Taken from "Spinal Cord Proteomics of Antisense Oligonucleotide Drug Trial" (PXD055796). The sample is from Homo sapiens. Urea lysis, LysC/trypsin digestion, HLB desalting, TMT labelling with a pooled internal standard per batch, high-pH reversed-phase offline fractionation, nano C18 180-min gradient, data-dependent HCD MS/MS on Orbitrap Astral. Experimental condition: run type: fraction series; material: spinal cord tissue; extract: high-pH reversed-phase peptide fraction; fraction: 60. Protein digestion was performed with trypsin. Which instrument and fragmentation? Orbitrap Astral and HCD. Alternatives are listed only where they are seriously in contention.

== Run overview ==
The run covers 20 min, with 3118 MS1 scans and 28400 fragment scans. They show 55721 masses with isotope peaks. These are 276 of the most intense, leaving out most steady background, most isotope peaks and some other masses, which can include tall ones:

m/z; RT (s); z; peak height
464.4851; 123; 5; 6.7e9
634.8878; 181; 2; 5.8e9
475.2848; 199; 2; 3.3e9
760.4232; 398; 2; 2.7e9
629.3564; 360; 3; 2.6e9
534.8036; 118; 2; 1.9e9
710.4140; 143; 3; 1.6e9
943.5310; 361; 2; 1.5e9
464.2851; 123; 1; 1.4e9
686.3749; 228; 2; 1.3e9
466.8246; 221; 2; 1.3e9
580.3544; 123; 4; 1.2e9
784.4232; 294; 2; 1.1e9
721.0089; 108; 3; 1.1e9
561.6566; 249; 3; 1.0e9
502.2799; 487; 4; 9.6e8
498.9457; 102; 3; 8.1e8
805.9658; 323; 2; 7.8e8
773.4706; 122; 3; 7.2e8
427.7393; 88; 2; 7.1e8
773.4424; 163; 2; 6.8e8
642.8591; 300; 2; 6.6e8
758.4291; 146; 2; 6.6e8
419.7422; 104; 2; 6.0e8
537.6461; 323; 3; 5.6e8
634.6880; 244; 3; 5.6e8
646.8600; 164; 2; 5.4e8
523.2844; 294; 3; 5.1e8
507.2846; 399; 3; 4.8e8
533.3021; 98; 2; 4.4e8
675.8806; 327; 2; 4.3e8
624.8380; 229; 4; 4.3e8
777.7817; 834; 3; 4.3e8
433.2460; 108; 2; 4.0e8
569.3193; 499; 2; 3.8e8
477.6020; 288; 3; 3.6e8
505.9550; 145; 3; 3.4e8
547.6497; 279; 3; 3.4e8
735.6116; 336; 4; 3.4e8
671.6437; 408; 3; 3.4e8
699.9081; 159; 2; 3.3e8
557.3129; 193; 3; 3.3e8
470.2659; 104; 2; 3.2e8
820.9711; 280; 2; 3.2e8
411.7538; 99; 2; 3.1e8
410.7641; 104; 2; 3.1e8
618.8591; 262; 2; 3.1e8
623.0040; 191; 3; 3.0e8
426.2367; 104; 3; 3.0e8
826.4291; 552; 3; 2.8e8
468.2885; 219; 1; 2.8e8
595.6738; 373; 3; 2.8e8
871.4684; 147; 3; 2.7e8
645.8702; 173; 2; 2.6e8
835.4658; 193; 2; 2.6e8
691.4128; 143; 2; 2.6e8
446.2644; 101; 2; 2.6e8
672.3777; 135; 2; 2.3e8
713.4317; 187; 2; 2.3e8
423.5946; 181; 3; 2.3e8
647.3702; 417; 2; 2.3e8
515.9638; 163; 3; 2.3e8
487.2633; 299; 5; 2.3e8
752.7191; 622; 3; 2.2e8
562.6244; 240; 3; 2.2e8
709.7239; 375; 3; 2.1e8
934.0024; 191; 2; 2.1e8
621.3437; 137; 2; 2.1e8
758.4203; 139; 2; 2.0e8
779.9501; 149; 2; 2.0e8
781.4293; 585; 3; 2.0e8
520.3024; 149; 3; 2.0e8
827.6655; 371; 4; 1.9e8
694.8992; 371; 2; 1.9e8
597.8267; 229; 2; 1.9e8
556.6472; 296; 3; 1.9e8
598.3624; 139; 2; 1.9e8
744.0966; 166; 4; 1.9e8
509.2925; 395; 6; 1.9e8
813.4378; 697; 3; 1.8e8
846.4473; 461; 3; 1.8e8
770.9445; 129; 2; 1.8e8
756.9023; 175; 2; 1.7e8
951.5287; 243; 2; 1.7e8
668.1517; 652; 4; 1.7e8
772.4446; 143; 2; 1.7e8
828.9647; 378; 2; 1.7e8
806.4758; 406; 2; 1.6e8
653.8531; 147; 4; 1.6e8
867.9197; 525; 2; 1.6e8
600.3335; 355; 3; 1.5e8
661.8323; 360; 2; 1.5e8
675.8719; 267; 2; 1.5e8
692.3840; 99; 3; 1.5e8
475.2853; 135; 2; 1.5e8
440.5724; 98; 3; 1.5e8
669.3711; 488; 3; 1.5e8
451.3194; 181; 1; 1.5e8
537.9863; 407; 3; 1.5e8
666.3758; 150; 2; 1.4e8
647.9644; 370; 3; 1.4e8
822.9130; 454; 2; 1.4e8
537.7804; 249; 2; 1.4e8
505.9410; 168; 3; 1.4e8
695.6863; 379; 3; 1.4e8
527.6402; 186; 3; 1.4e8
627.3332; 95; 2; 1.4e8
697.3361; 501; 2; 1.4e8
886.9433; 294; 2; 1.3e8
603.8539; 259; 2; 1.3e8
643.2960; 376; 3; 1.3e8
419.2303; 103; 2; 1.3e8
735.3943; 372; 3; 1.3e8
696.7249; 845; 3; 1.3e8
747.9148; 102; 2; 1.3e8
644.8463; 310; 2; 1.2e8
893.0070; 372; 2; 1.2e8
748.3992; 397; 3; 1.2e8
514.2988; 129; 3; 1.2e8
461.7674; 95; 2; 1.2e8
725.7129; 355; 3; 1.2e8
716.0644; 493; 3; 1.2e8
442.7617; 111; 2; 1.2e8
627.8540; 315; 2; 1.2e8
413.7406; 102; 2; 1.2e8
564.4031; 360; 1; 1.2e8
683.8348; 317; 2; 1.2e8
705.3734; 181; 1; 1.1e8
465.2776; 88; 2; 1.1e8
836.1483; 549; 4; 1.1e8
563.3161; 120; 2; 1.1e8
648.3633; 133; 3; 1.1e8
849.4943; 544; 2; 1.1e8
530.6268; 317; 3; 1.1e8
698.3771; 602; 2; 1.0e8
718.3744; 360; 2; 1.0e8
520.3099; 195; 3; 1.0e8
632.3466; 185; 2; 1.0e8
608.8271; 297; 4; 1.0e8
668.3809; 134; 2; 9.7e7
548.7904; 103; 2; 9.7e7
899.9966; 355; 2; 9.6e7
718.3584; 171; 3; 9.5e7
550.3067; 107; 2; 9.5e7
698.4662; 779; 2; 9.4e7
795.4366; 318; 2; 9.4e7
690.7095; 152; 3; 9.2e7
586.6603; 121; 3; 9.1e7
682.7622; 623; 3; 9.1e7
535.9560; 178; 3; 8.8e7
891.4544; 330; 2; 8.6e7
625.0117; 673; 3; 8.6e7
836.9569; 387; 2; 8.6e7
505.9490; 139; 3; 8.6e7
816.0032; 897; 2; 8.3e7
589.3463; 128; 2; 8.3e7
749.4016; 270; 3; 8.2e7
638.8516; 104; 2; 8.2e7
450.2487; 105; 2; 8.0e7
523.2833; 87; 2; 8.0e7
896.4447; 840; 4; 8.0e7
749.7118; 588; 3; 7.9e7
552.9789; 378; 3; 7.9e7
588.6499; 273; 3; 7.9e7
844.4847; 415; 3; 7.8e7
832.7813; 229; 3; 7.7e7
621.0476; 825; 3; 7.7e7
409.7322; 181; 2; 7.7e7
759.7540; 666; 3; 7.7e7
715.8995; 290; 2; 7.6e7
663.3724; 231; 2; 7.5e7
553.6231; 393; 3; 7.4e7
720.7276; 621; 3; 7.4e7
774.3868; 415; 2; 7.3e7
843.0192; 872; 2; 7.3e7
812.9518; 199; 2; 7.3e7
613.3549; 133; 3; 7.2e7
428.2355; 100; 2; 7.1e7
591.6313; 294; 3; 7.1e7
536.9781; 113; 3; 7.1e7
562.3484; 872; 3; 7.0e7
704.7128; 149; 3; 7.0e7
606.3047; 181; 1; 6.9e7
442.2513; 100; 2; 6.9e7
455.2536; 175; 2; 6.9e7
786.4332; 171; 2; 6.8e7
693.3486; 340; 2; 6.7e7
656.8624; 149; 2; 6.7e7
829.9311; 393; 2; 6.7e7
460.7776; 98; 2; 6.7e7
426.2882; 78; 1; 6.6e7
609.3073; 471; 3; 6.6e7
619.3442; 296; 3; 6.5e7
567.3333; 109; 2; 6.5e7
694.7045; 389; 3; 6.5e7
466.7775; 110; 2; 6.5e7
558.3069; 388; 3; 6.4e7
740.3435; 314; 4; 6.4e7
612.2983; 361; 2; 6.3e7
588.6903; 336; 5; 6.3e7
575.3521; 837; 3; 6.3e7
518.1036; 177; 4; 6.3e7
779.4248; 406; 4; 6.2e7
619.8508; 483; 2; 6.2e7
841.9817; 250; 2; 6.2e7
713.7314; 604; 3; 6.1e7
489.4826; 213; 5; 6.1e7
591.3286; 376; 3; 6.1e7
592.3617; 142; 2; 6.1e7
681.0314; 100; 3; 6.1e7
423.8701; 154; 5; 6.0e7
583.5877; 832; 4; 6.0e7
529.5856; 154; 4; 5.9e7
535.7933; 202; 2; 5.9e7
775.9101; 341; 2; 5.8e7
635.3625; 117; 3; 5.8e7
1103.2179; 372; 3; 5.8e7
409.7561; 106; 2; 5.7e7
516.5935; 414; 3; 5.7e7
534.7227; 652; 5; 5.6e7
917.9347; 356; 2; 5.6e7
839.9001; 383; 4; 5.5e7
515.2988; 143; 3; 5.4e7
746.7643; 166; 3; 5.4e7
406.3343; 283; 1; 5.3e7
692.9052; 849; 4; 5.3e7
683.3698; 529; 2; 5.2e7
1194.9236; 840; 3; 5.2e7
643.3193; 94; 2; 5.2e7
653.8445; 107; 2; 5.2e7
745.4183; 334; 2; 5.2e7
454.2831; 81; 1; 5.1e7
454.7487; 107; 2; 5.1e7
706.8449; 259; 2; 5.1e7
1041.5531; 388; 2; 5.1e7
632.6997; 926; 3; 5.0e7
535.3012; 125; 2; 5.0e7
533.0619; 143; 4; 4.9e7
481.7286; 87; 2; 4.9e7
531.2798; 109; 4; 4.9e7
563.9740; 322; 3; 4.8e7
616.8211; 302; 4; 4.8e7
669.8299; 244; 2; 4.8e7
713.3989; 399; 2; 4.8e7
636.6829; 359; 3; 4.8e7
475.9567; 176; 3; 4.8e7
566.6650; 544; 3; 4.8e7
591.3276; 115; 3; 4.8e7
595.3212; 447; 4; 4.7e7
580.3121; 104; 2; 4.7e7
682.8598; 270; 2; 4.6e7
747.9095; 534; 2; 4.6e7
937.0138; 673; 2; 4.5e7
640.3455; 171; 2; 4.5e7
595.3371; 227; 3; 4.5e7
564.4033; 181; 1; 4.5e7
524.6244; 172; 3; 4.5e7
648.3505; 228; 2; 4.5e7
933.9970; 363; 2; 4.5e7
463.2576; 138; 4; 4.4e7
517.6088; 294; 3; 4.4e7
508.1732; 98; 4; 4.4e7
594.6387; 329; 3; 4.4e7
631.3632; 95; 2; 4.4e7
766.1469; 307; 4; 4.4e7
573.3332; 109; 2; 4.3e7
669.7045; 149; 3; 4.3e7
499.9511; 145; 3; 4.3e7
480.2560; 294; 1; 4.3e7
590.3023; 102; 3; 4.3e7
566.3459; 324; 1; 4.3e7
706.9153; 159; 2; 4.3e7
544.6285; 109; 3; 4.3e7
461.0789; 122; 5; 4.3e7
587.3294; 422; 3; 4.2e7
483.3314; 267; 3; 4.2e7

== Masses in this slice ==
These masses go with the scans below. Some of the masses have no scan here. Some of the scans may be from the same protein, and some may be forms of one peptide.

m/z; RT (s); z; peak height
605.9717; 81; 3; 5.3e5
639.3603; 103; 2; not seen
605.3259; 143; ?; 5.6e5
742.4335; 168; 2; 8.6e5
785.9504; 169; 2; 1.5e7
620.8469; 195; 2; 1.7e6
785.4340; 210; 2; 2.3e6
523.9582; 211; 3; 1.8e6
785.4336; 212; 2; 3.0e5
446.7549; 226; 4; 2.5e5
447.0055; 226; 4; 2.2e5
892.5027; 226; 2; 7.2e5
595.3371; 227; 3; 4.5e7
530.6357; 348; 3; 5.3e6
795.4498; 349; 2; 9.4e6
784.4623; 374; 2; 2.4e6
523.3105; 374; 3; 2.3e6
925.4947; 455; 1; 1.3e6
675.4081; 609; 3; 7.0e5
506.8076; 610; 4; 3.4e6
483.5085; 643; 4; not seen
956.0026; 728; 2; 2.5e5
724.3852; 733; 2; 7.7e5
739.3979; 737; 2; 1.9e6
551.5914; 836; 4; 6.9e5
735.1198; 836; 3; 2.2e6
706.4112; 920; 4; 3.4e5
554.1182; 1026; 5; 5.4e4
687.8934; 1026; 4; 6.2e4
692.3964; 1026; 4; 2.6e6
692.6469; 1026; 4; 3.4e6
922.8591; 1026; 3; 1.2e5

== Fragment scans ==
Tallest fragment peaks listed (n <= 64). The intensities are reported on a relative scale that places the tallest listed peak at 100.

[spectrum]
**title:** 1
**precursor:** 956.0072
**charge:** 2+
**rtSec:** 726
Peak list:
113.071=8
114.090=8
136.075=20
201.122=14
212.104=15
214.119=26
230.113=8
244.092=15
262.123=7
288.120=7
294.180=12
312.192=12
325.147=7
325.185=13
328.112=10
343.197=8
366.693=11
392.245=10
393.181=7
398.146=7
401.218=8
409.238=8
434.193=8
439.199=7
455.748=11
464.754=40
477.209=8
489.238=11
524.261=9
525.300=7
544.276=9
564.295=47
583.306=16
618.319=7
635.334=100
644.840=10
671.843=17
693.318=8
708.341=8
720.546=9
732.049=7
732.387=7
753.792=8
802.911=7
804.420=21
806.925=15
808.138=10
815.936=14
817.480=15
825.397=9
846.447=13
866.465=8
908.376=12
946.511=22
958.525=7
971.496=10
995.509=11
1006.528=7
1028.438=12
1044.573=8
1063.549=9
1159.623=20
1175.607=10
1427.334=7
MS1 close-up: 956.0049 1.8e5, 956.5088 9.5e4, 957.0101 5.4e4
Putative peptide: [TMTpro]-SGDAPLTVNELGTAYV
Probability: 60%
Protein: Sideroflexin-1 (SFXN1, Q9H9B4), if the peptide is right
Annotation:
635.334 b4
564.295 b3
946.511 b7
136.075 Y immonium
1159.623 b9
212.104 internal GTA-H2O
244.092 internal GDA
294.180 internal PLT-H2O
312.192 internal PLT
392.245 b1
230.113 internal GTA
343.197 internal LGTA
732.387 b5
525.300 internal PLTVN

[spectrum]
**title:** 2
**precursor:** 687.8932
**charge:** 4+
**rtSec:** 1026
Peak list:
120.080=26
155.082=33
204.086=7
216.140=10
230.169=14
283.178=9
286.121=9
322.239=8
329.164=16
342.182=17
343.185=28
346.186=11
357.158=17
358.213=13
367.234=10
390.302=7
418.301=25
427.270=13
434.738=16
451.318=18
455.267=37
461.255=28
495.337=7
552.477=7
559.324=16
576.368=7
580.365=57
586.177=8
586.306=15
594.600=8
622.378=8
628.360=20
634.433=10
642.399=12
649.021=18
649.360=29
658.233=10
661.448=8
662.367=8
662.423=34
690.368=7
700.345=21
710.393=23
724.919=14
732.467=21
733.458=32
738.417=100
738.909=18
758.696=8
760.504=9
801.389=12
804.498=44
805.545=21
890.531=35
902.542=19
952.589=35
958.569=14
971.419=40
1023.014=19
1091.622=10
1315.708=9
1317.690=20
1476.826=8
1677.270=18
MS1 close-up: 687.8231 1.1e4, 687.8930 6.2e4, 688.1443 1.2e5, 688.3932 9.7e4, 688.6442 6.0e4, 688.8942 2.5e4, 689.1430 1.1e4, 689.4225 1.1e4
Putative peptide: [TMTpro]-ILMAAPGMAIPPFIMNT[Dehydrated]LEK[TMTpro]
Probability: 35%
Protein: Sideroflexin-1 (SFXN1, Q9H9B4), if the peptide is right
Annotation:
738.417 y10^2
580.365 y2
804.498 b5
455.267 internal IPPF
890.531 y5
662.423 b3
733.458 b4
120.080 F immonium
418.301 b1
700.345 internal PPFIMN
451.318 y1
342.182 internal PPF
357.158 internal APGM
559.324 y7-NH3^2
586.306 internal PPFIM
958.569 b7
358.213 internal PFI
634.433 a3
286.121 internal PGM
390.302 a1

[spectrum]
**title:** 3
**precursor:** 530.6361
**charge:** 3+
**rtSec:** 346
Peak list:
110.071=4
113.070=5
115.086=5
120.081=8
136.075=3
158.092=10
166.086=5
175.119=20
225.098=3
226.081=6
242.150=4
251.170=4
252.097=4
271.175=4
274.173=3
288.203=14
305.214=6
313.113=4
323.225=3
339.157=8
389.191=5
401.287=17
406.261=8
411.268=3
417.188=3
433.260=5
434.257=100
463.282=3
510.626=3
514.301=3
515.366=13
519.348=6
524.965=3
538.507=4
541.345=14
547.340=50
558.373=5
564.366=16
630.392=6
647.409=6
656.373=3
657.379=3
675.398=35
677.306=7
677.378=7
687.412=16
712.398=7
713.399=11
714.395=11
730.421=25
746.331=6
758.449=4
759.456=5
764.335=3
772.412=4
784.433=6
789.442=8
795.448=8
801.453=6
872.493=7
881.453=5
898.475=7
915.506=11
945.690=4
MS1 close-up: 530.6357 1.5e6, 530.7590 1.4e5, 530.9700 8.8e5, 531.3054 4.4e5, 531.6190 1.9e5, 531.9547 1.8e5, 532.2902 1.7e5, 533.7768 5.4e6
Putative peptide: [TMTpro]-ELQNAGDR[Deamidated]LLR
Probability: 90%
Protein: Plectin (PLEC, Q15149)
Annotation:
434.257 b1
547.340 b2
675.398 b3
730.421 y6
175.119 y1
401.287 y3
541.345 y4-NH3
288.203 y2
713.399 y6-NH3
915.506 y8
158.092 y1-NH3
789.442 b4
795.448 precursor^2
406.261 a1
898.475 y8-NH3
305.214 whole tag
784.433 y7-NH3
647.409 a3
519.348 a2
801.453 y7
558.373 y4
242.150 internal LQ
271.175 y2-NH3
772.412 b4-NH3
524.965 precursor-NH3^3
656.373 y5-NH3

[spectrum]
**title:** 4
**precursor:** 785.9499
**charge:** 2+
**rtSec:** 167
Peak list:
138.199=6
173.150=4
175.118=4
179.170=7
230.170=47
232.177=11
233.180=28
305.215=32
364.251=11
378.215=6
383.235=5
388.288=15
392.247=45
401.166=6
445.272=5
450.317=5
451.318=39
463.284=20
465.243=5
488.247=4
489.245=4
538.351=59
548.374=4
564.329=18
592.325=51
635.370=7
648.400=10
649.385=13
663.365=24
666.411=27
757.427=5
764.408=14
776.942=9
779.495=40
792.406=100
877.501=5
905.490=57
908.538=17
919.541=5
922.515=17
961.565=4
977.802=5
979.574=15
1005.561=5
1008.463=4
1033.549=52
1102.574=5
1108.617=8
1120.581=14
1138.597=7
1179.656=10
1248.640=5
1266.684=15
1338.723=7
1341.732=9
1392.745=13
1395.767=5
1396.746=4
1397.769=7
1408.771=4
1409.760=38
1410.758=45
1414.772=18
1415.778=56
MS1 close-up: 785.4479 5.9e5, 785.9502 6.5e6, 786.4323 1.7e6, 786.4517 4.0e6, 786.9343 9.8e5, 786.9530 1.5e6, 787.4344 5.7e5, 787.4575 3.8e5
Putative peptide: [TMTpro]-SAEAELQSK[TMTpro]
Probability: 99%
Protein: Plectin (PLEC, Q15149)
Annotation:
792.406 b5
538.351 y2
905.490 b6
1033.549 b7
592.325 b3
392.247 b1
779.495 y4
451.318 y1
305.215 whole tag
666.411 y3
663.365 b4
463.284 b2
564.329 a3
908.538 y5
979.574 y6
764.408 a5
1120.581 b8
649.385 y3-NH3
364.251 a1
648.400 y3-H2O
1179.656 y8
776.942 precursor-H2O^2
1108.617 y7
635.370 a4
401.166 internal AEAE
877.501 a6
1102.574 b8-H2O
445.272 b2-H2O
961.565 y6-H2O

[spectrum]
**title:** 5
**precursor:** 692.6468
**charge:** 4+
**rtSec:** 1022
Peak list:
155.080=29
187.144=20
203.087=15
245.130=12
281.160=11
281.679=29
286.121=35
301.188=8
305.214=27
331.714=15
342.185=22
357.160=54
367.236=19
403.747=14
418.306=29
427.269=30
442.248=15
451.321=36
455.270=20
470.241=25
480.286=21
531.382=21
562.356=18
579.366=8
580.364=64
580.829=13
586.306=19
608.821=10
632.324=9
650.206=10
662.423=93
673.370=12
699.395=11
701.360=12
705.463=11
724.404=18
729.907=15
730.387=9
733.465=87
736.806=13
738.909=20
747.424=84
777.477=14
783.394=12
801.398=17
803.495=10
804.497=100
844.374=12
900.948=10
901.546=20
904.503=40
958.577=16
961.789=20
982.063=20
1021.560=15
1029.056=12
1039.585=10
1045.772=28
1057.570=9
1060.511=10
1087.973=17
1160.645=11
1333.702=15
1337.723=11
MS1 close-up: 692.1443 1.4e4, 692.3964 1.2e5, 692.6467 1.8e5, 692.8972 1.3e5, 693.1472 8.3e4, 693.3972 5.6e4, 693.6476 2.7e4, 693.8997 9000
Putative peptide: [TMTpro]-ILMAAPGMAIPPFIMNTLEK[TMTpro] picked at isotope +1
Probability: 99%
Protein: Sideroflexin-1 (SFXN1, Q9H9B4)
Annotation:
804.497 b5
662.423 b3
733.465 b4
747.424 y10^2
580.364 y2
357.160 internal APGM
451.321 y1
286.121 internal PGM
281.679 y2-H2O^2
155.080 internal PG
418.306 b1
305.214 whole tag
470.241 internal PGMAI
531.382 b2
738.909 y10-NH3^2
901.546 b6
586.306 internal PPFIM
562.356 y2-H2O
958.577 b7
1021.560 y6-H2O
203.087 internal MA
777.477 y4-NH3
245.130 internal PF
705.463 a4
1160.645 b9
1039.585 y6

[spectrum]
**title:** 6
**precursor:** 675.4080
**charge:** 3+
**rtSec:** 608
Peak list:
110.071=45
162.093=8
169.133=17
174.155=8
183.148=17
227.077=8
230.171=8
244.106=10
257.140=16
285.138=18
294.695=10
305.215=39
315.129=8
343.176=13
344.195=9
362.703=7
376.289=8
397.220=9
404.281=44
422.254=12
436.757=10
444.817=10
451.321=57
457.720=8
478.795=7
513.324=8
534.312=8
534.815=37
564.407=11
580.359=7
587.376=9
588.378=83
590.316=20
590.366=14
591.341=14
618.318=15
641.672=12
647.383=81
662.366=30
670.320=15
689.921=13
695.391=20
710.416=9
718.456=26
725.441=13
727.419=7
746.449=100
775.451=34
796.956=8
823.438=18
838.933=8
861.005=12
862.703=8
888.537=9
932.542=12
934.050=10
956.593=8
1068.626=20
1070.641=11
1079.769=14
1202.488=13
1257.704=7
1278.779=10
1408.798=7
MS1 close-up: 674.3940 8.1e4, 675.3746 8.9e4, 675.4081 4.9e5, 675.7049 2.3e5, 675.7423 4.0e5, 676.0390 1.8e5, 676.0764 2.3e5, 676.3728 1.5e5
Putative peptide: [TMTpro]-VWGVPIPVFHHK[TMTpro]
Probability: 99%
Protein: Isoleucine--tRNA ligase, mitochondrial (IARS2, Q9NSE4)
Annotation:
746.449 b4
588.378 y2
647.383 b3
451.321 y1
110.071 H immonium
404.281 b1
305.215 whole tag
534.815 y6^2
718.456 a4
1068.626 y6
618.318 internal PVFHH
590.366 b2
343.176 internal WGV
725.441 y3
294.695 y2^2
1278.779 y8
436.757 y4^2
244.106 internal WG
344.195 internal PVF
376.289 a1
956.593 b6

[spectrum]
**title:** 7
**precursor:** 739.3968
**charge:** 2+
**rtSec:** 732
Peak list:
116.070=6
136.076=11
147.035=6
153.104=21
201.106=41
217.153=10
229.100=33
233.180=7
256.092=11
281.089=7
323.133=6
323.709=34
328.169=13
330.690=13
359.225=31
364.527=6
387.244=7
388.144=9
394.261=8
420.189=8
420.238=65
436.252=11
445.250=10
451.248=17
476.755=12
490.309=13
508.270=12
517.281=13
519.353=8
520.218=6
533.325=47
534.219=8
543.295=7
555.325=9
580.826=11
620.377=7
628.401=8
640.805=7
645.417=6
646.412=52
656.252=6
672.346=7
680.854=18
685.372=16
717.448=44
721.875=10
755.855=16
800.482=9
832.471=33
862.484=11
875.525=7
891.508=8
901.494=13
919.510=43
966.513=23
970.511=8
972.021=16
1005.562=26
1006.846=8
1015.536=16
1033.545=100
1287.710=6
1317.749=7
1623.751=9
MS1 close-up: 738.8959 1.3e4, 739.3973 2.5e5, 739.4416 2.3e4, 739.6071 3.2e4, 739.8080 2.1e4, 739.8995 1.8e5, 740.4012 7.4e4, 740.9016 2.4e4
Putative peptide: [TMTpro]-DLIADSNPMVV
Probability: 99%
Protein: AP-2 complex subunit beta (AP2B1, P63010)
Annotation:
1033.545 b7
420.238 b1
646.412 b3
533.325 b2
717.448 b4
919.510 b6
201.106 internal PM-CO
229.100 internal PM
832.471 b5
1015.536 b7-H2O
901.494 b6-H2O
328.169 internal PMV
445.250 y4
217.153 y2
388.144 internal ADSN
628.401 b3-H2O
891.508 a6

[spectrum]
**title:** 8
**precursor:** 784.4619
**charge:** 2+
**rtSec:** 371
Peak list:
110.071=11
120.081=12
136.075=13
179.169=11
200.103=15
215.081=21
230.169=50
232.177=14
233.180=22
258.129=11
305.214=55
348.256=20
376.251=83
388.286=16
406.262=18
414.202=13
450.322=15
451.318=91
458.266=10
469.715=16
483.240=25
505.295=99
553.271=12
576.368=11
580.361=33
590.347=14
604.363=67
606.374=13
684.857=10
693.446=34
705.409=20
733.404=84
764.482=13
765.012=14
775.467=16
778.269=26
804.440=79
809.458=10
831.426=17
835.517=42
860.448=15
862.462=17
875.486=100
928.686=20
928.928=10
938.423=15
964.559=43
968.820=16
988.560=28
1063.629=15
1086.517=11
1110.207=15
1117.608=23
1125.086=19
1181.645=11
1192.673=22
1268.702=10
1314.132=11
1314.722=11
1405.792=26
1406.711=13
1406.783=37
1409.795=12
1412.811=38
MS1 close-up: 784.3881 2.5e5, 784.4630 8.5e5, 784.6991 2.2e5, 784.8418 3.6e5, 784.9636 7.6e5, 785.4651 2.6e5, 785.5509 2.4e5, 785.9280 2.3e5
Putative peptide: [TMTpro]-AEVEAALEK[TMTpro]
Probability: 99%
Protein: Plectin (PLEC, Q15149)
Annotation:
875.486 b6
505.295 b2
451.318 y1
733.404 b4
376.251 b1
804.440 b5
604.363 b3
305.214 whole tag
964.559 y6
835.517 y5
693.446 y3
580.361 y2
988.560 b7
1117.608 b8
1192.673 y8
705.409 a4
348.256 a1
1063.629 y7
764.482 y4
576.368 a3

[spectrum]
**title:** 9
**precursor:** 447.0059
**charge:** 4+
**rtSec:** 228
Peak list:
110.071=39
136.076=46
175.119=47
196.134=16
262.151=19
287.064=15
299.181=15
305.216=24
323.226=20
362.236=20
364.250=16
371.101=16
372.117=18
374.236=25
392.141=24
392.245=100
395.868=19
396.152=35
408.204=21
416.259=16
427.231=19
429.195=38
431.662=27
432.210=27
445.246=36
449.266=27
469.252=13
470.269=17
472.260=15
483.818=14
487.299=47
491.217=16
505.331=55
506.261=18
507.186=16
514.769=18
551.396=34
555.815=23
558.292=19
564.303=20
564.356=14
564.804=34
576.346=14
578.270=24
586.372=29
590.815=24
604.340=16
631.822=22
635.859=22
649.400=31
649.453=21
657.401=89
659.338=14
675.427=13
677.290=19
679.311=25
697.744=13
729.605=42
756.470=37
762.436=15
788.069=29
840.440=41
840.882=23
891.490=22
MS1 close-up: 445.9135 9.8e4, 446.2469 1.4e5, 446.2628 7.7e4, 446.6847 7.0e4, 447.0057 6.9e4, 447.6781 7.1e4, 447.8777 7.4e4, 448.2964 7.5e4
Putative peptide: [TMTpro]-SLQEEHVAVAQLR picked at isotope +1
Probability: 99%
Protein: Plectin (PLEC, Q15149)
Annotation:
392.245 b1
657.401 y6
505.331 b2
175.119 y1
487.299 y4
110.071 H immonium
756.470 y7
396.152 internal EEH
564.804 b7^2 iso1
586.372 y5
305.216 whole tag
590.815 b8-H2O^2
891.490 b5
631.822 y11-NH3^2
564.303 b7^2
427.231 y11^3
506.261 b6-NH3^2
514.769 b6^2
470.269 y4-NH3
416.259 y3
364.250 a1
762.436 b4

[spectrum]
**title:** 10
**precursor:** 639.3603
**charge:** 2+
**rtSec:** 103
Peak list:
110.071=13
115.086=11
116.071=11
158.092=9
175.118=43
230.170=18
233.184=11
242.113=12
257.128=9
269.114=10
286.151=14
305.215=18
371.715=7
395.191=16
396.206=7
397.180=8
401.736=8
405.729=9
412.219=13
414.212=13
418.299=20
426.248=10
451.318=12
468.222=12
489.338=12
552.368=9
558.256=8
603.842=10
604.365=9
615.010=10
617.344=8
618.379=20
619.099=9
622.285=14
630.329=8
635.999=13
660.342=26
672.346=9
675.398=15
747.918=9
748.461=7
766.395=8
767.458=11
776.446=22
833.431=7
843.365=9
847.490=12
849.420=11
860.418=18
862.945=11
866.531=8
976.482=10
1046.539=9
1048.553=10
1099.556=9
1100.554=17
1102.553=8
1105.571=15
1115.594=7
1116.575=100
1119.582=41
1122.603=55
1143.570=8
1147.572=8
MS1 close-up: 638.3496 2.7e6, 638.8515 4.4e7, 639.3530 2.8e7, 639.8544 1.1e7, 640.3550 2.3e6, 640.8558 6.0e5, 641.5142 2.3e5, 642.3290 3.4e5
Putative peptide: [TMTpro]-LAEGTAQQR
Probability: 99%
Protein: Plectin (PLEC, Q15149)
Annotation:
175.118 y1
660.342 y6
776.446 b5
618.379 b3
418.299 b1
860.418 y8
305.215 whole tag
395.191 y7^2
675.398 b4
286.151 y2-NH3
414.212 y3-NH3
489.338 b2
847.490 b6
158.092 y1-NH3

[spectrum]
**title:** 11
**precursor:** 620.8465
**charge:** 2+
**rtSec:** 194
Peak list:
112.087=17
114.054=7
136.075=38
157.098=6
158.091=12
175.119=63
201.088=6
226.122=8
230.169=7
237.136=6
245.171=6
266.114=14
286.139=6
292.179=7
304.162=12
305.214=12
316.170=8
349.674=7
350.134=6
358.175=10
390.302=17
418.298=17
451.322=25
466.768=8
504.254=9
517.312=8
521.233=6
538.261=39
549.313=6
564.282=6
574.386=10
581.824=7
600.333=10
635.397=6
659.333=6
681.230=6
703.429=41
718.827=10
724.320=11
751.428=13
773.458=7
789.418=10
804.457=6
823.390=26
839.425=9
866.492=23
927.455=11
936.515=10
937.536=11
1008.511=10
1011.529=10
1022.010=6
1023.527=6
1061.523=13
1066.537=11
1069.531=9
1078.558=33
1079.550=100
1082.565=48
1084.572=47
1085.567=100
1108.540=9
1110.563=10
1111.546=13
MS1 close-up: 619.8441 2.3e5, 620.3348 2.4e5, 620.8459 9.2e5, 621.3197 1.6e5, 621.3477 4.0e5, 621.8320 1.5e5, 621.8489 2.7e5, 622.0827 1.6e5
Putative peptide: [TMTpro]-IVGEYAER
Probability: 99%
Protein: AP-2 complex subunit beta (AP2B1, P63010) (or a close relative)
Annotation:
175.119 y1
703.429 b4
538.261 y4
136.075 Y immonium
823.390 y7
866.492 b5
112.087 R-NH3 immonium
390.302 a1
418.298 b1
158.091 y1-NH3
304.162 y2
305.214 whole tag
724.320 y6
937.536 b6
358.175 y3-NH3
574.386 b3
521.233 y4-NH3
286.139 internal VGE
350.134 internal GEY

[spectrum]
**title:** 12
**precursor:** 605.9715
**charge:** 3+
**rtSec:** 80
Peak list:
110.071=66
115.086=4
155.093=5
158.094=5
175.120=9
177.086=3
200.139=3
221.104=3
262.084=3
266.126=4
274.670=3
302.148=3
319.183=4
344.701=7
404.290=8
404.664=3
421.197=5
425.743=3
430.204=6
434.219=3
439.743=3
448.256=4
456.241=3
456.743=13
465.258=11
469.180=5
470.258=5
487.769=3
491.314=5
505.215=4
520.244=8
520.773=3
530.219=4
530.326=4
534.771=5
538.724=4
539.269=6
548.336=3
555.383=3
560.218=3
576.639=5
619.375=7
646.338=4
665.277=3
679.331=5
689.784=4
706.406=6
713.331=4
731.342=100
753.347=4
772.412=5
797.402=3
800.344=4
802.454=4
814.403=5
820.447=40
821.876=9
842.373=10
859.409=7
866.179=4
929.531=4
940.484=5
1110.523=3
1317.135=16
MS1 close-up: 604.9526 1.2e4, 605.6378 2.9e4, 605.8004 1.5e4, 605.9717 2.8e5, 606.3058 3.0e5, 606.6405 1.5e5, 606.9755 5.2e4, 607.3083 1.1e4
Putative peptide: [TMTpro]-VSGASNHQPNSNSGR
Probability: 99%
Protein: Isoleucine--tRNA ligase, mitochondrial (IARS2, Q9NSE4)
Annotation:
731.342 y7
110.071 H immonium
820.447 b6
842.373 y8-NH3
175.120 y1
404.290 b1
520.244 y5
859.409 y8
619.375 b4
430.204 y8^2
706.406 b5
421.197 y8-H2O^2
534.771 b8-NH3^2
940.484 b7-NH3
470.258 b7-H2O^2
491.314 b2
158.094 y1-NH3
530.326 b3-H2O
266.126 internal HQ
713.331 y7-H2O
548.336 b3
302.148 y3-NH3

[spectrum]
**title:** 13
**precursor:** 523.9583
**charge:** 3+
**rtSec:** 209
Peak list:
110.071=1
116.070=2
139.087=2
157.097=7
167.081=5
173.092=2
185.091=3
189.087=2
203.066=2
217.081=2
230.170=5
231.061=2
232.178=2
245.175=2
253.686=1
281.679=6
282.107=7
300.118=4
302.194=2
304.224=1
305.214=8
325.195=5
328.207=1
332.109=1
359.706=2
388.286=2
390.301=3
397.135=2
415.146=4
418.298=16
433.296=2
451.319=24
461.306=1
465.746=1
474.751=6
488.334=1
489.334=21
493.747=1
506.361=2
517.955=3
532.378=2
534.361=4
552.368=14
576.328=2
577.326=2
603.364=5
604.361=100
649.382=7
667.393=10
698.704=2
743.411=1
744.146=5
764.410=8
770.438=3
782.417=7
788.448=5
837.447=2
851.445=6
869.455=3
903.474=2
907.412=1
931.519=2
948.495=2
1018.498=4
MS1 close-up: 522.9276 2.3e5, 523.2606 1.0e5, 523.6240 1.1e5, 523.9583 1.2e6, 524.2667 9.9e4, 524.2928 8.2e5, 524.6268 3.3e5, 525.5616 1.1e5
Putative peptide: [TMTpro]-LADPSDDTK[TMTpro]
Probability: 99%
Protein: Plectin (PLEC, Q15149) (or a close relative)
Annotation:
604.361 b3
451.319 y1
489.334 b2
418.298 b1
552.368 y2
667.393 y3
305.214 whole tag
764.410 y4-H2O
282.107 internal DPS-H2O
649.382 y3-H2O
157.097 internal PS-CO
782.417 y4
474.751 y6-H2O^2
851.445 y5-H2O
325.195 y3-H2O^2
788.448 b5
167.081 internal PS-H2O
300.118 internal DPS
415.146 internal DPSD
534.361 y2-H2O
1018.498 b7
390.301 a1
185.091 internal PS
517.955 precursor-H2O^3
869.455 y5
770.438 b5-H2O
903.474 b6
189.087 internal DT-CO
217.081 internal DT
203.066 internal SD
231.061 internal DD
948.495 y6-H2O
332.109 internal DDT

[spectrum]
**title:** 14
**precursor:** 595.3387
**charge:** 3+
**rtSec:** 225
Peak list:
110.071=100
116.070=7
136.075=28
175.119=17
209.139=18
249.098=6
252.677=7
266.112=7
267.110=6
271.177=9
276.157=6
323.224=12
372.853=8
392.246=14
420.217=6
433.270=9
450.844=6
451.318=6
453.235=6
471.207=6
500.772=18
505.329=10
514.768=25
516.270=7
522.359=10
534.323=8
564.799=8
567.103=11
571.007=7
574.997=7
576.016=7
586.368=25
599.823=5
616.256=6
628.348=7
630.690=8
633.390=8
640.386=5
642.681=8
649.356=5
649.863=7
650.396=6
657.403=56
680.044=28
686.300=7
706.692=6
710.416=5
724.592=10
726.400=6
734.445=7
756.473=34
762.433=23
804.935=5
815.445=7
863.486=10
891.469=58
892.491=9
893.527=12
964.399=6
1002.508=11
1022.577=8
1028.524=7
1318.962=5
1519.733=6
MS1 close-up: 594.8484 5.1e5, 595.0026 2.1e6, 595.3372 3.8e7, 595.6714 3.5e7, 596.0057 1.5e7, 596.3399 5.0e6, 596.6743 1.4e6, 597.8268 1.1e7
Putative peptide: [TMTpro]-SLQEEHVAVAQLR
Probability: 99%
Protein: Plectin (PLEC, Q15149)
Annotation:
110.071 H immonium
891.469 b5
657.403 y6
756.473 y7
586.368 y5
514.768 b6^2
762.433 b4
175.119 y1
392.246 b1
893.527 y8
505.329 b2
271.177 y2-NH3
1022.577 y9
633.390 b3
649.863 b9^2 iso1
1028.524 b6
249.098 internal EH-H2O
267.110 internal EH
599.823 b8^2
649.356 b9^2
640.386 y6-NH3

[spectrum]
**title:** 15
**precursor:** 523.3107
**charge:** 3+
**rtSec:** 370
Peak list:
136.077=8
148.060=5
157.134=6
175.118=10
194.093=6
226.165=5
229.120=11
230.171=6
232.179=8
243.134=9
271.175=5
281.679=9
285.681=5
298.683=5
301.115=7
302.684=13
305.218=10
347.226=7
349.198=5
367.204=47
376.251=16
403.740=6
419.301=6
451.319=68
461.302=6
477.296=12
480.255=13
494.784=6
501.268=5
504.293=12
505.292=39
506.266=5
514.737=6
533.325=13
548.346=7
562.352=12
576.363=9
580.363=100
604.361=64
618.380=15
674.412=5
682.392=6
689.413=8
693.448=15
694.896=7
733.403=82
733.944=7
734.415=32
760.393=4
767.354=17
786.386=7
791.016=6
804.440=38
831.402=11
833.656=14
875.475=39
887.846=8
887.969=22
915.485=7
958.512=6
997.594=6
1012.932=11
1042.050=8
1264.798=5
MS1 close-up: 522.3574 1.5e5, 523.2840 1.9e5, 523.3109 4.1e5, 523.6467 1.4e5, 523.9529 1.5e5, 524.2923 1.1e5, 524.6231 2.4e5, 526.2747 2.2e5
The same neutral mass as scan 8, at another charge and at about the same time. Shared peaks include that scan's b2, b3, b4, b5, b6, y1, y2 and y3.
Putative peptide: [TMTpro]-AEVEAALEK[TMTpro]
Probability: 99%
Protein: Plectin (PLEC, Q15149)
Annotation:
580.363 y2
733.403 b4
451.319 y1
604.361 b3
875.475 b6
505.292 b2
804.440 b5
376.251 b1
693.448 y3
477.296 a2
562.352 y2-H2O
229.120 internal EV
576.363 a3
243.134 internal LE
281.679 y2-H2O^2
347.226 y3^2
226.165 y1^2

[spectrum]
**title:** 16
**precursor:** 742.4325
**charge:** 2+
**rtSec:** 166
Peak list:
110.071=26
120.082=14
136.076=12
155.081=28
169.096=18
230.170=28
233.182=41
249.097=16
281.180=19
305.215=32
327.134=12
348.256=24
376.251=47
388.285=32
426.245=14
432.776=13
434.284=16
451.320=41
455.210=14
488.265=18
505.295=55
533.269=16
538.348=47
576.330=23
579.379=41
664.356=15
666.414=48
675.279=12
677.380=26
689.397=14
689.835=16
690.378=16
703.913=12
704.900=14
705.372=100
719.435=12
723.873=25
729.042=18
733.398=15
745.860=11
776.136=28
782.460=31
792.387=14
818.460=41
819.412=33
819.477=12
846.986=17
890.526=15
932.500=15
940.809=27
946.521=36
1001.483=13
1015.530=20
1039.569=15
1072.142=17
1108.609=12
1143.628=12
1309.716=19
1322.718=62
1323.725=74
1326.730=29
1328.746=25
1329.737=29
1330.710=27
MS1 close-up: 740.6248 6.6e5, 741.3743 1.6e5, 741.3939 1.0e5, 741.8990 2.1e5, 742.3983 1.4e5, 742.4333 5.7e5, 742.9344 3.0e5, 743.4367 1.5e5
Against scan 4, the neutral mass is about 87.03 Da lighter. The two peak together, so the shorter may have broken off the longer in the ion source. Shared peaks include scan 4's y1, y2, y3 and y7. Moved by the same mass: scan 4's b2 to 376.251 (b1 here), b3 to 505.295 (b2 here), b4 to 576.330 (b3 here), b5 to 705.372 (b4 here), b6 to 818.460 (b5 here).
Putative peptide: [TMTpro]-AEAELQSK[TMTpro]
Probability: 99%
Protein: Plectin (PLEC, Q15149)
Annotation:
705.372 b4
505.295 b2
666.414 y3
376.251 b1
538.348 y2
818.460 b5
451.320 y1
946.521 b6
305.215 whole tag
677.380 a4
348.256 a1
576.330 b3
1015.530 b7-H2O
890.526 y5-H2O
1108.609 y7

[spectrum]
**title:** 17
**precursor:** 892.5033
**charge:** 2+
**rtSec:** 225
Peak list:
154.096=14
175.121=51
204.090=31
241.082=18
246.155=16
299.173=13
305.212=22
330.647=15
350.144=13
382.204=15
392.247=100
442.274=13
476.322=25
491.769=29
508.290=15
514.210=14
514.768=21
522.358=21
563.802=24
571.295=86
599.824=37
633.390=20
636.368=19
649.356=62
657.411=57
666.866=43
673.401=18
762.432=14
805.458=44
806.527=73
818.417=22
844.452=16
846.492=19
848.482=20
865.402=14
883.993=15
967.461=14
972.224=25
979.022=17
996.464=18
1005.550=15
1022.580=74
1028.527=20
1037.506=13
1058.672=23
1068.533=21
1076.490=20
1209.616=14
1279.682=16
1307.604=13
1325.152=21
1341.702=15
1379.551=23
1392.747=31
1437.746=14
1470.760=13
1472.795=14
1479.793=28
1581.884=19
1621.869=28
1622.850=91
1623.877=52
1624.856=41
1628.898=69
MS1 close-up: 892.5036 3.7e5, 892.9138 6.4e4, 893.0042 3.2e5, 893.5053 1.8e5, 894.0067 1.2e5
The same neutral mass as scan 14, at another charge and at about the same time. Shared peaks include that scan's b4, b6, b6^2, b8^2, b9^2, y1, y6 and y9.
Putative peptide: [TMTpro]-SLQEEHVAVAQLR
Probability: 99%
Protein: Plectin (PLEC, Q15149)
Annotation:
392.247 b1
1022.580 y9
649.356 b9^2
657.411 y6
175.121 y1
805.458 b12^2
599.824 b8^2
1392.747 y12
1479.793 b11-NH3
305.212 whole tag
514.768 b6^2
633.390 b3
1028.527 b6
1279.682 y11
883.993 precursor-NH3^2
1005.550 y9-NH3
762.432 b4
299.173 internal VAQ

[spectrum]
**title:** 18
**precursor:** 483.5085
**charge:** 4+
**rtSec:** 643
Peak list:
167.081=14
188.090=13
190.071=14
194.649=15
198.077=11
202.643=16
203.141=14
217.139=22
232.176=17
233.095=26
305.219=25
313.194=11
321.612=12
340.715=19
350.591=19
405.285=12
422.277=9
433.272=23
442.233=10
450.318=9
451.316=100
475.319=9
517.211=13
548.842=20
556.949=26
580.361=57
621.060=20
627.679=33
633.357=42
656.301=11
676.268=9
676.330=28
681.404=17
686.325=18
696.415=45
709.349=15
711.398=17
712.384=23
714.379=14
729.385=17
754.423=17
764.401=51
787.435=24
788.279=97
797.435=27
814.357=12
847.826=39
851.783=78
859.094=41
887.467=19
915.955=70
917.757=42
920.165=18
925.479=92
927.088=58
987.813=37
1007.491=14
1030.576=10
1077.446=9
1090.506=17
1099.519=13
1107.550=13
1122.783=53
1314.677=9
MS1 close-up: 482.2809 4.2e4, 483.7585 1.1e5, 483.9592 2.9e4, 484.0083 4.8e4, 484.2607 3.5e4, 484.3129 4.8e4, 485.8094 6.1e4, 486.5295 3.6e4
Putative peptide: [TMTpro]-QAEMLDDLMEK[TMTpro]
Probability: 99%
Protein: Adenylate kinase 2, mitochondrial (AK2, P54819)
Annotation:
451.316 y1
580.361 y2
764.401 b4
633.357 b3
433.272 b1
711.398 y3
1090.506 b7-NH3
1107.550 b7
405.285 a1

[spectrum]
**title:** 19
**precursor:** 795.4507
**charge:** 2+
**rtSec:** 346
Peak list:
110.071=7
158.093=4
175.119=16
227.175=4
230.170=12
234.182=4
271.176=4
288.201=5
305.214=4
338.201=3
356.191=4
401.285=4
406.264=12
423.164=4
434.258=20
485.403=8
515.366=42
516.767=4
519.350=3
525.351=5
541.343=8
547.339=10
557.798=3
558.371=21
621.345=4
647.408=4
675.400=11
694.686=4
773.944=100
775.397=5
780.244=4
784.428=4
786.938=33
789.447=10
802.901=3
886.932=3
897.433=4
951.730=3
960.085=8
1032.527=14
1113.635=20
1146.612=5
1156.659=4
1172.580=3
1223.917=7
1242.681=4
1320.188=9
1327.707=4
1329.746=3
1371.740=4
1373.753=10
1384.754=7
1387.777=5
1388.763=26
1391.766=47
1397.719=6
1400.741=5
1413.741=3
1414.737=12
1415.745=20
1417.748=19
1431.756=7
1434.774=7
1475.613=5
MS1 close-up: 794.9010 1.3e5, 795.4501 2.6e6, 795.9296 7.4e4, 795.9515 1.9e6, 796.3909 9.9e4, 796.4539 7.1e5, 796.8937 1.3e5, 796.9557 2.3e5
Same neutral mass as scan 3, in a different charge state and at about the same time. Recurring here: scan 3's b1, b2, b3, b4, y1, y2, y3 and y4.
Putative peptide: [TMTpro]-ELQNAGDR[Deamidated]LLR
Probability: 90%
Protein: Plectin (PLEC, Q15149)
Annotation:
786.938 precursor-NH3^2
558.371 y4
434.258 b1
175.119 y1
1032.527 b7
406.264 a1
675.400 b3
547.339 b2
789.447 b4
541.343 y4-NH3
288.201 y2
158.093 y1-NH3
647.408 a3
1156.659 y10
271.176 y2-NH3
356.191 internal LQN
784.428 y7-NH3
401.285 y3
305.214 whole tag
519.350 a2
1172.580 b8-NH3

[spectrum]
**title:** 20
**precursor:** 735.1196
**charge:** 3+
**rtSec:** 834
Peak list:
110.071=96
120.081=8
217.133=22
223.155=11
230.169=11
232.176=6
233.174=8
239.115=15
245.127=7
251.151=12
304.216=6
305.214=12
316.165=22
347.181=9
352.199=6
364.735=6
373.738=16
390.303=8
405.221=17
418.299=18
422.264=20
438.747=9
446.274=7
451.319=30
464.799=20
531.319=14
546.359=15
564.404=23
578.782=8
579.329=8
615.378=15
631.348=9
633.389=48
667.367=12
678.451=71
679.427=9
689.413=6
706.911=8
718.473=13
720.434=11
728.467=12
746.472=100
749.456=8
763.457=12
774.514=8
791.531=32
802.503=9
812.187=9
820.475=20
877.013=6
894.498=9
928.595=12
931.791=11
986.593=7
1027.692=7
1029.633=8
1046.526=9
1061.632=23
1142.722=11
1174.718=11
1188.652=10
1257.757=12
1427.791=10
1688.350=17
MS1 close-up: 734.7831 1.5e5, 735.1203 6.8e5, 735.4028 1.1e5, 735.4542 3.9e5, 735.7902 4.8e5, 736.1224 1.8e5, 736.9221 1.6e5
Putative peptide: [TMTpro]-LQSLPFALTHLNLK[TMTpro]
Probability: 99%
Protein: Protein scribble homolog (SCRIB, Q14160)
Annotation:
746.472 b4
110.071 H immonium
678.451 y3
633.389 b3
791.531 y4
451.319 y1
564.404 y2
1061.632 b7
316.165 internal PFA
217.133 internal PF-CO
464.799 y5^2
820.475 b12^2
418.299 b1
615.378 b3-H2O
546.359 b2
239.115 internal TH
251.151 internal HL
1257.757 b9-H2O
305.214 whole tag
928.595 y5
728.467 b4-H2O
763.457 b11^2
1174.718 b8
223.155 internal HL-CO
720.434 y10-H2O^2
1142.722 y7
1029.633 y6
120.081 F immonium
774.514 y4-NH3
706.911 b10^2
390.303 a1
245.127 internal PF
352.199 internal LTH
877.013 b13^2

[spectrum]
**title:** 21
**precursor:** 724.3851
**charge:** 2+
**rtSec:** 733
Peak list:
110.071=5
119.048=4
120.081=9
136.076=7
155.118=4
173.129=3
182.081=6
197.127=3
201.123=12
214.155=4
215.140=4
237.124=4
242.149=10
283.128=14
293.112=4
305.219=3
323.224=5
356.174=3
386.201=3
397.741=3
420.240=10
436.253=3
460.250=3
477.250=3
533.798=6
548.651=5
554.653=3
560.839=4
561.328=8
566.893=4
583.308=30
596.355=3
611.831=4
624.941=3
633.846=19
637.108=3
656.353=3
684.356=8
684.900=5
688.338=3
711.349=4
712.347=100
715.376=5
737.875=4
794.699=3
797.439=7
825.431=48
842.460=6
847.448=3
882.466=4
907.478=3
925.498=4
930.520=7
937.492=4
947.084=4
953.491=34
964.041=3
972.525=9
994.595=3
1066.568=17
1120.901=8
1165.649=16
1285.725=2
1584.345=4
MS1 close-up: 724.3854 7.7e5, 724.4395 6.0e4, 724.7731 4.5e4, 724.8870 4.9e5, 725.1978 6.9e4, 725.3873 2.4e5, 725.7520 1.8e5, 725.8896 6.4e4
Putative peptide: [TMTpro]-DYELQLVTY
Probability: 99%
Protein: Plectin (PLEC, Q15149)
Annotation:
712.347 b3
825.431 b4
953.491 b5
583.308 b2
1066.568 b6
1165.649 b7
283.128 y2
201.123 internal VT
242.149 internal LQ
420.240 b1
684.356 a3
797.439 a4
136.076 Y immonium
182.081 y1
715.376 precursor-H2O^2
293.112 internal YE
214.155 internal LQ-CO
925.498 a5
847.448 y7-H2O
173.129 internal VT-CO

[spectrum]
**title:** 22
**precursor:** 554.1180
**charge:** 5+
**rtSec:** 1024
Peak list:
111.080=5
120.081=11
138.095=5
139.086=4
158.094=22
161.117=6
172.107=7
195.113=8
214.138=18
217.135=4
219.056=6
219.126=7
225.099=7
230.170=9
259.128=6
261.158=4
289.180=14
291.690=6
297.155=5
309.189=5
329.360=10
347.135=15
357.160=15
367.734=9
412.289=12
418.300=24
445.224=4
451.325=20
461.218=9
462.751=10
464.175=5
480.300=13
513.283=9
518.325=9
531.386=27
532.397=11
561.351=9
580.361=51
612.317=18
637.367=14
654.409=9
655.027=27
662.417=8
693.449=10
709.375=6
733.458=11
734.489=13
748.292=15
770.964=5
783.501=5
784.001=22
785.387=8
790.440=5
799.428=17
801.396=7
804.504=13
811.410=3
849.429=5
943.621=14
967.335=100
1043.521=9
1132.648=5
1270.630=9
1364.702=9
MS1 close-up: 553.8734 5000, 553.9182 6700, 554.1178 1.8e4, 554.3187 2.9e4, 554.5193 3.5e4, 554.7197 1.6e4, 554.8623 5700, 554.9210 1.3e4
Putative peptide: [TMTpro]-ILMAAPGMAIPPFIMNTLEK[TMTpro]
Probability: 90%
Protein: Sideroflexin-1 (SFXN1, Q9H9B4)
Annotation:
580.361 y2
531.386 b2
418.300 b1
451.325 y1
357.160 internal APGM
804.504 b5
733.458 b4
120.081 F immonium
693.449 y3
662.417 b3
297.155 internal AAPG

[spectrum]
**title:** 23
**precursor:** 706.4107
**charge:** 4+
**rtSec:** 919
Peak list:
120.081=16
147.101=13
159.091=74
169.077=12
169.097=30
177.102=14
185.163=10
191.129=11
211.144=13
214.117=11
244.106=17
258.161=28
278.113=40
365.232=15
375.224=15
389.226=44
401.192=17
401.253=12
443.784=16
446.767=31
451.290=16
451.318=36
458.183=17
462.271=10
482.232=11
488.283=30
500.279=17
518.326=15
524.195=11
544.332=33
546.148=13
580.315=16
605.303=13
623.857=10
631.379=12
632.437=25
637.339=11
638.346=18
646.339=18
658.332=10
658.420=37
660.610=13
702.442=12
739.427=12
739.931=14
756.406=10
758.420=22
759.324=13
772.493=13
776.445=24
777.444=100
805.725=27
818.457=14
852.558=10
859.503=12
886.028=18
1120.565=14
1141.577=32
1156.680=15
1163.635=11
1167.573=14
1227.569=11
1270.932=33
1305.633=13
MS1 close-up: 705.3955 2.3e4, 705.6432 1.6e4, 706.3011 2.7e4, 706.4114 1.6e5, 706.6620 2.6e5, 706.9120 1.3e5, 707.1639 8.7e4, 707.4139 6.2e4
Putative peptide: [TMTpro]-TAATAGIIGWVYGGIPAFIHAK[TMTpro]
Probability: 60%
Protein: Complex I assembly factor TIMMDC1, mitochondrial (TIMMDC1, Q9NPL8), if the peptide is right
Annotation:
777.444 b6
159.091 W immonium
278.113 internal YGG
451.318 y1
544.332 y7^2
120.081 F immonium
739.931 y11^2 iso1
772.493 y4
739.427 y11^2
631.379 b4-H2O

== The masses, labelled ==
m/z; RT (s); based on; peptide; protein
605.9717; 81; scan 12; [TMTpro]-VSGASNHQPNSNSGR; IARS2
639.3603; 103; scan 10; [TMTpro]-LAEGTAQQR; PLEC
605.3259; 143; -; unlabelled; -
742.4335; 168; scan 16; [TMTpro]-AEAELQSK[TMTpro]; PLEC
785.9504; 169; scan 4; [TMTpro]-SAEAELQSK[TMTpro]; PLEC
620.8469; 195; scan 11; [TMTpro]-IVGEYAER; AP2B1 (or a close relative)
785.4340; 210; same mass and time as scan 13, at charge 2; [TMTpro]-LADPSDDTK[TMTpro]; PLEC (or a close relative)
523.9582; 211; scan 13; [TMTpro]-LADPSDDTK[TMTpro]; PLEC (or a close relative)
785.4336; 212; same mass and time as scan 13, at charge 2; [TMTpro]-LADPSDDTK[TMTpro]; PLEC (or a close relative)
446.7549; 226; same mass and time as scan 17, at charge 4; [TMTpro]-SLQEEHVAVAQLR; PLEC
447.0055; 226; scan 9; [TMTpro]-SLQEEHVAVAQLR picked at isotope +1; PLEC
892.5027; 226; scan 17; [TMTpro]-SLQEEHVAVAQLR; PLEC
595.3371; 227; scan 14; [TMTpro]-SLQEEHVAVAQLR; PLEC
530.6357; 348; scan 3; [TMTpro]-ELQNAGDR[Deamidated]LLR; PLEC
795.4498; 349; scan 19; [TMTpro]-ELQNAGDR[Deamidated]LLR; PLEC
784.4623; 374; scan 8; [TMTpro]-AEVEAALEK[TMTpro]; PLEC
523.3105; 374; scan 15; [TMTpro]-AEVEAALEK[TMTpro]; PLEC
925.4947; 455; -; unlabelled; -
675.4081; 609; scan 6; [TMTpro]-VWGVPIPVFHHK[TMTpro]; IARS2
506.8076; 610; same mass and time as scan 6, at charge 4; [TMTpro]-VWGVPIPVFHHK[TMTpro]; IARS2
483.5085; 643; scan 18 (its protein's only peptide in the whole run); [TMTpro]-QAEMLDDLMEK[TMTpro]; AK2 (rests on one peptide)
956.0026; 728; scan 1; [TMTpro]-SGDAPLTVNELGTAYV (uncertain); SFXN1, if the peptide is right
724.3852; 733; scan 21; [TMTpro]-DYELQLVTY; PLEC
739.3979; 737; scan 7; [TMTpro]-DLIADSNPMVV; AP2B1
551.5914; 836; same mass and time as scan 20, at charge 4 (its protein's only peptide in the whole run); [TMTpro]-LQSLPFALTHLNLK[TMTpro]; SCRIB (rests on one peptide)
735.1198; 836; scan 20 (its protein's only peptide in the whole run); [TMTpro]-LQSLPFALTHLNLK[TMTpro]; SCRIB (rests on one peptide)
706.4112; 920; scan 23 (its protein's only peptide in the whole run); [TMTpro]-TAATAGIIGWVYGGIPAFIHAK[TMTpro] (uncertain); TIMMDC1, if the peptide is right (rests on one peptide)
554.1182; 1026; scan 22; [TMTpro]-ILMAAPGMAIPPFIMNTLEK[TMTpro]; SFXN1
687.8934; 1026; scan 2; [TMTpro]-ILMAAPGMAIPPFIMNT[Dehydrated]LEK[TMTpro] (only a guess); SFXN1, if the peptide is right
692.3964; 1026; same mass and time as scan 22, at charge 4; [TMTpro]-ILMAAPGMAIPPFIMNTLEK[TMTpro]; SFXN1
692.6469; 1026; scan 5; [TMTpro]-ILMAAPGMAIPPFIMNTLEK[TMTpro] picked at isotope +1; SFXN1
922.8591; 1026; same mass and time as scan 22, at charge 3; [TMTpro]-ILMAAPGMAIPPFIMNTLEK[TMTpro]; SFXN1

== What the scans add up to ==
- Scans 3, 4, 8, 9, 10, 13, 14, 15, 16, 17, 19 and 21: 8 peptides of Plectin (PLEC, Q15149). These scans cover residues 811-821, 1418-1426, 1500-1508, 1710-1718, 1732-1744, 1837-1845 and 2980-2988 of its 4684 residues. 1 of the peptides could also come from a close relative.
- Scans 6 and 12: 2 peptides of Isoleucine--tRNA ligase, mitochondrial (IARS2, Q9NSE4). These scans cover residues 45-59 and 527-538 of its 1012 residues.
- Scans 7 and 11: 2 peptides of AP-2 complex subunit beta (AP2B1, P63010). These scans cover residues 167-177 and 451-458 of its 937 residues. 1 of the peptides could also come from a close relative.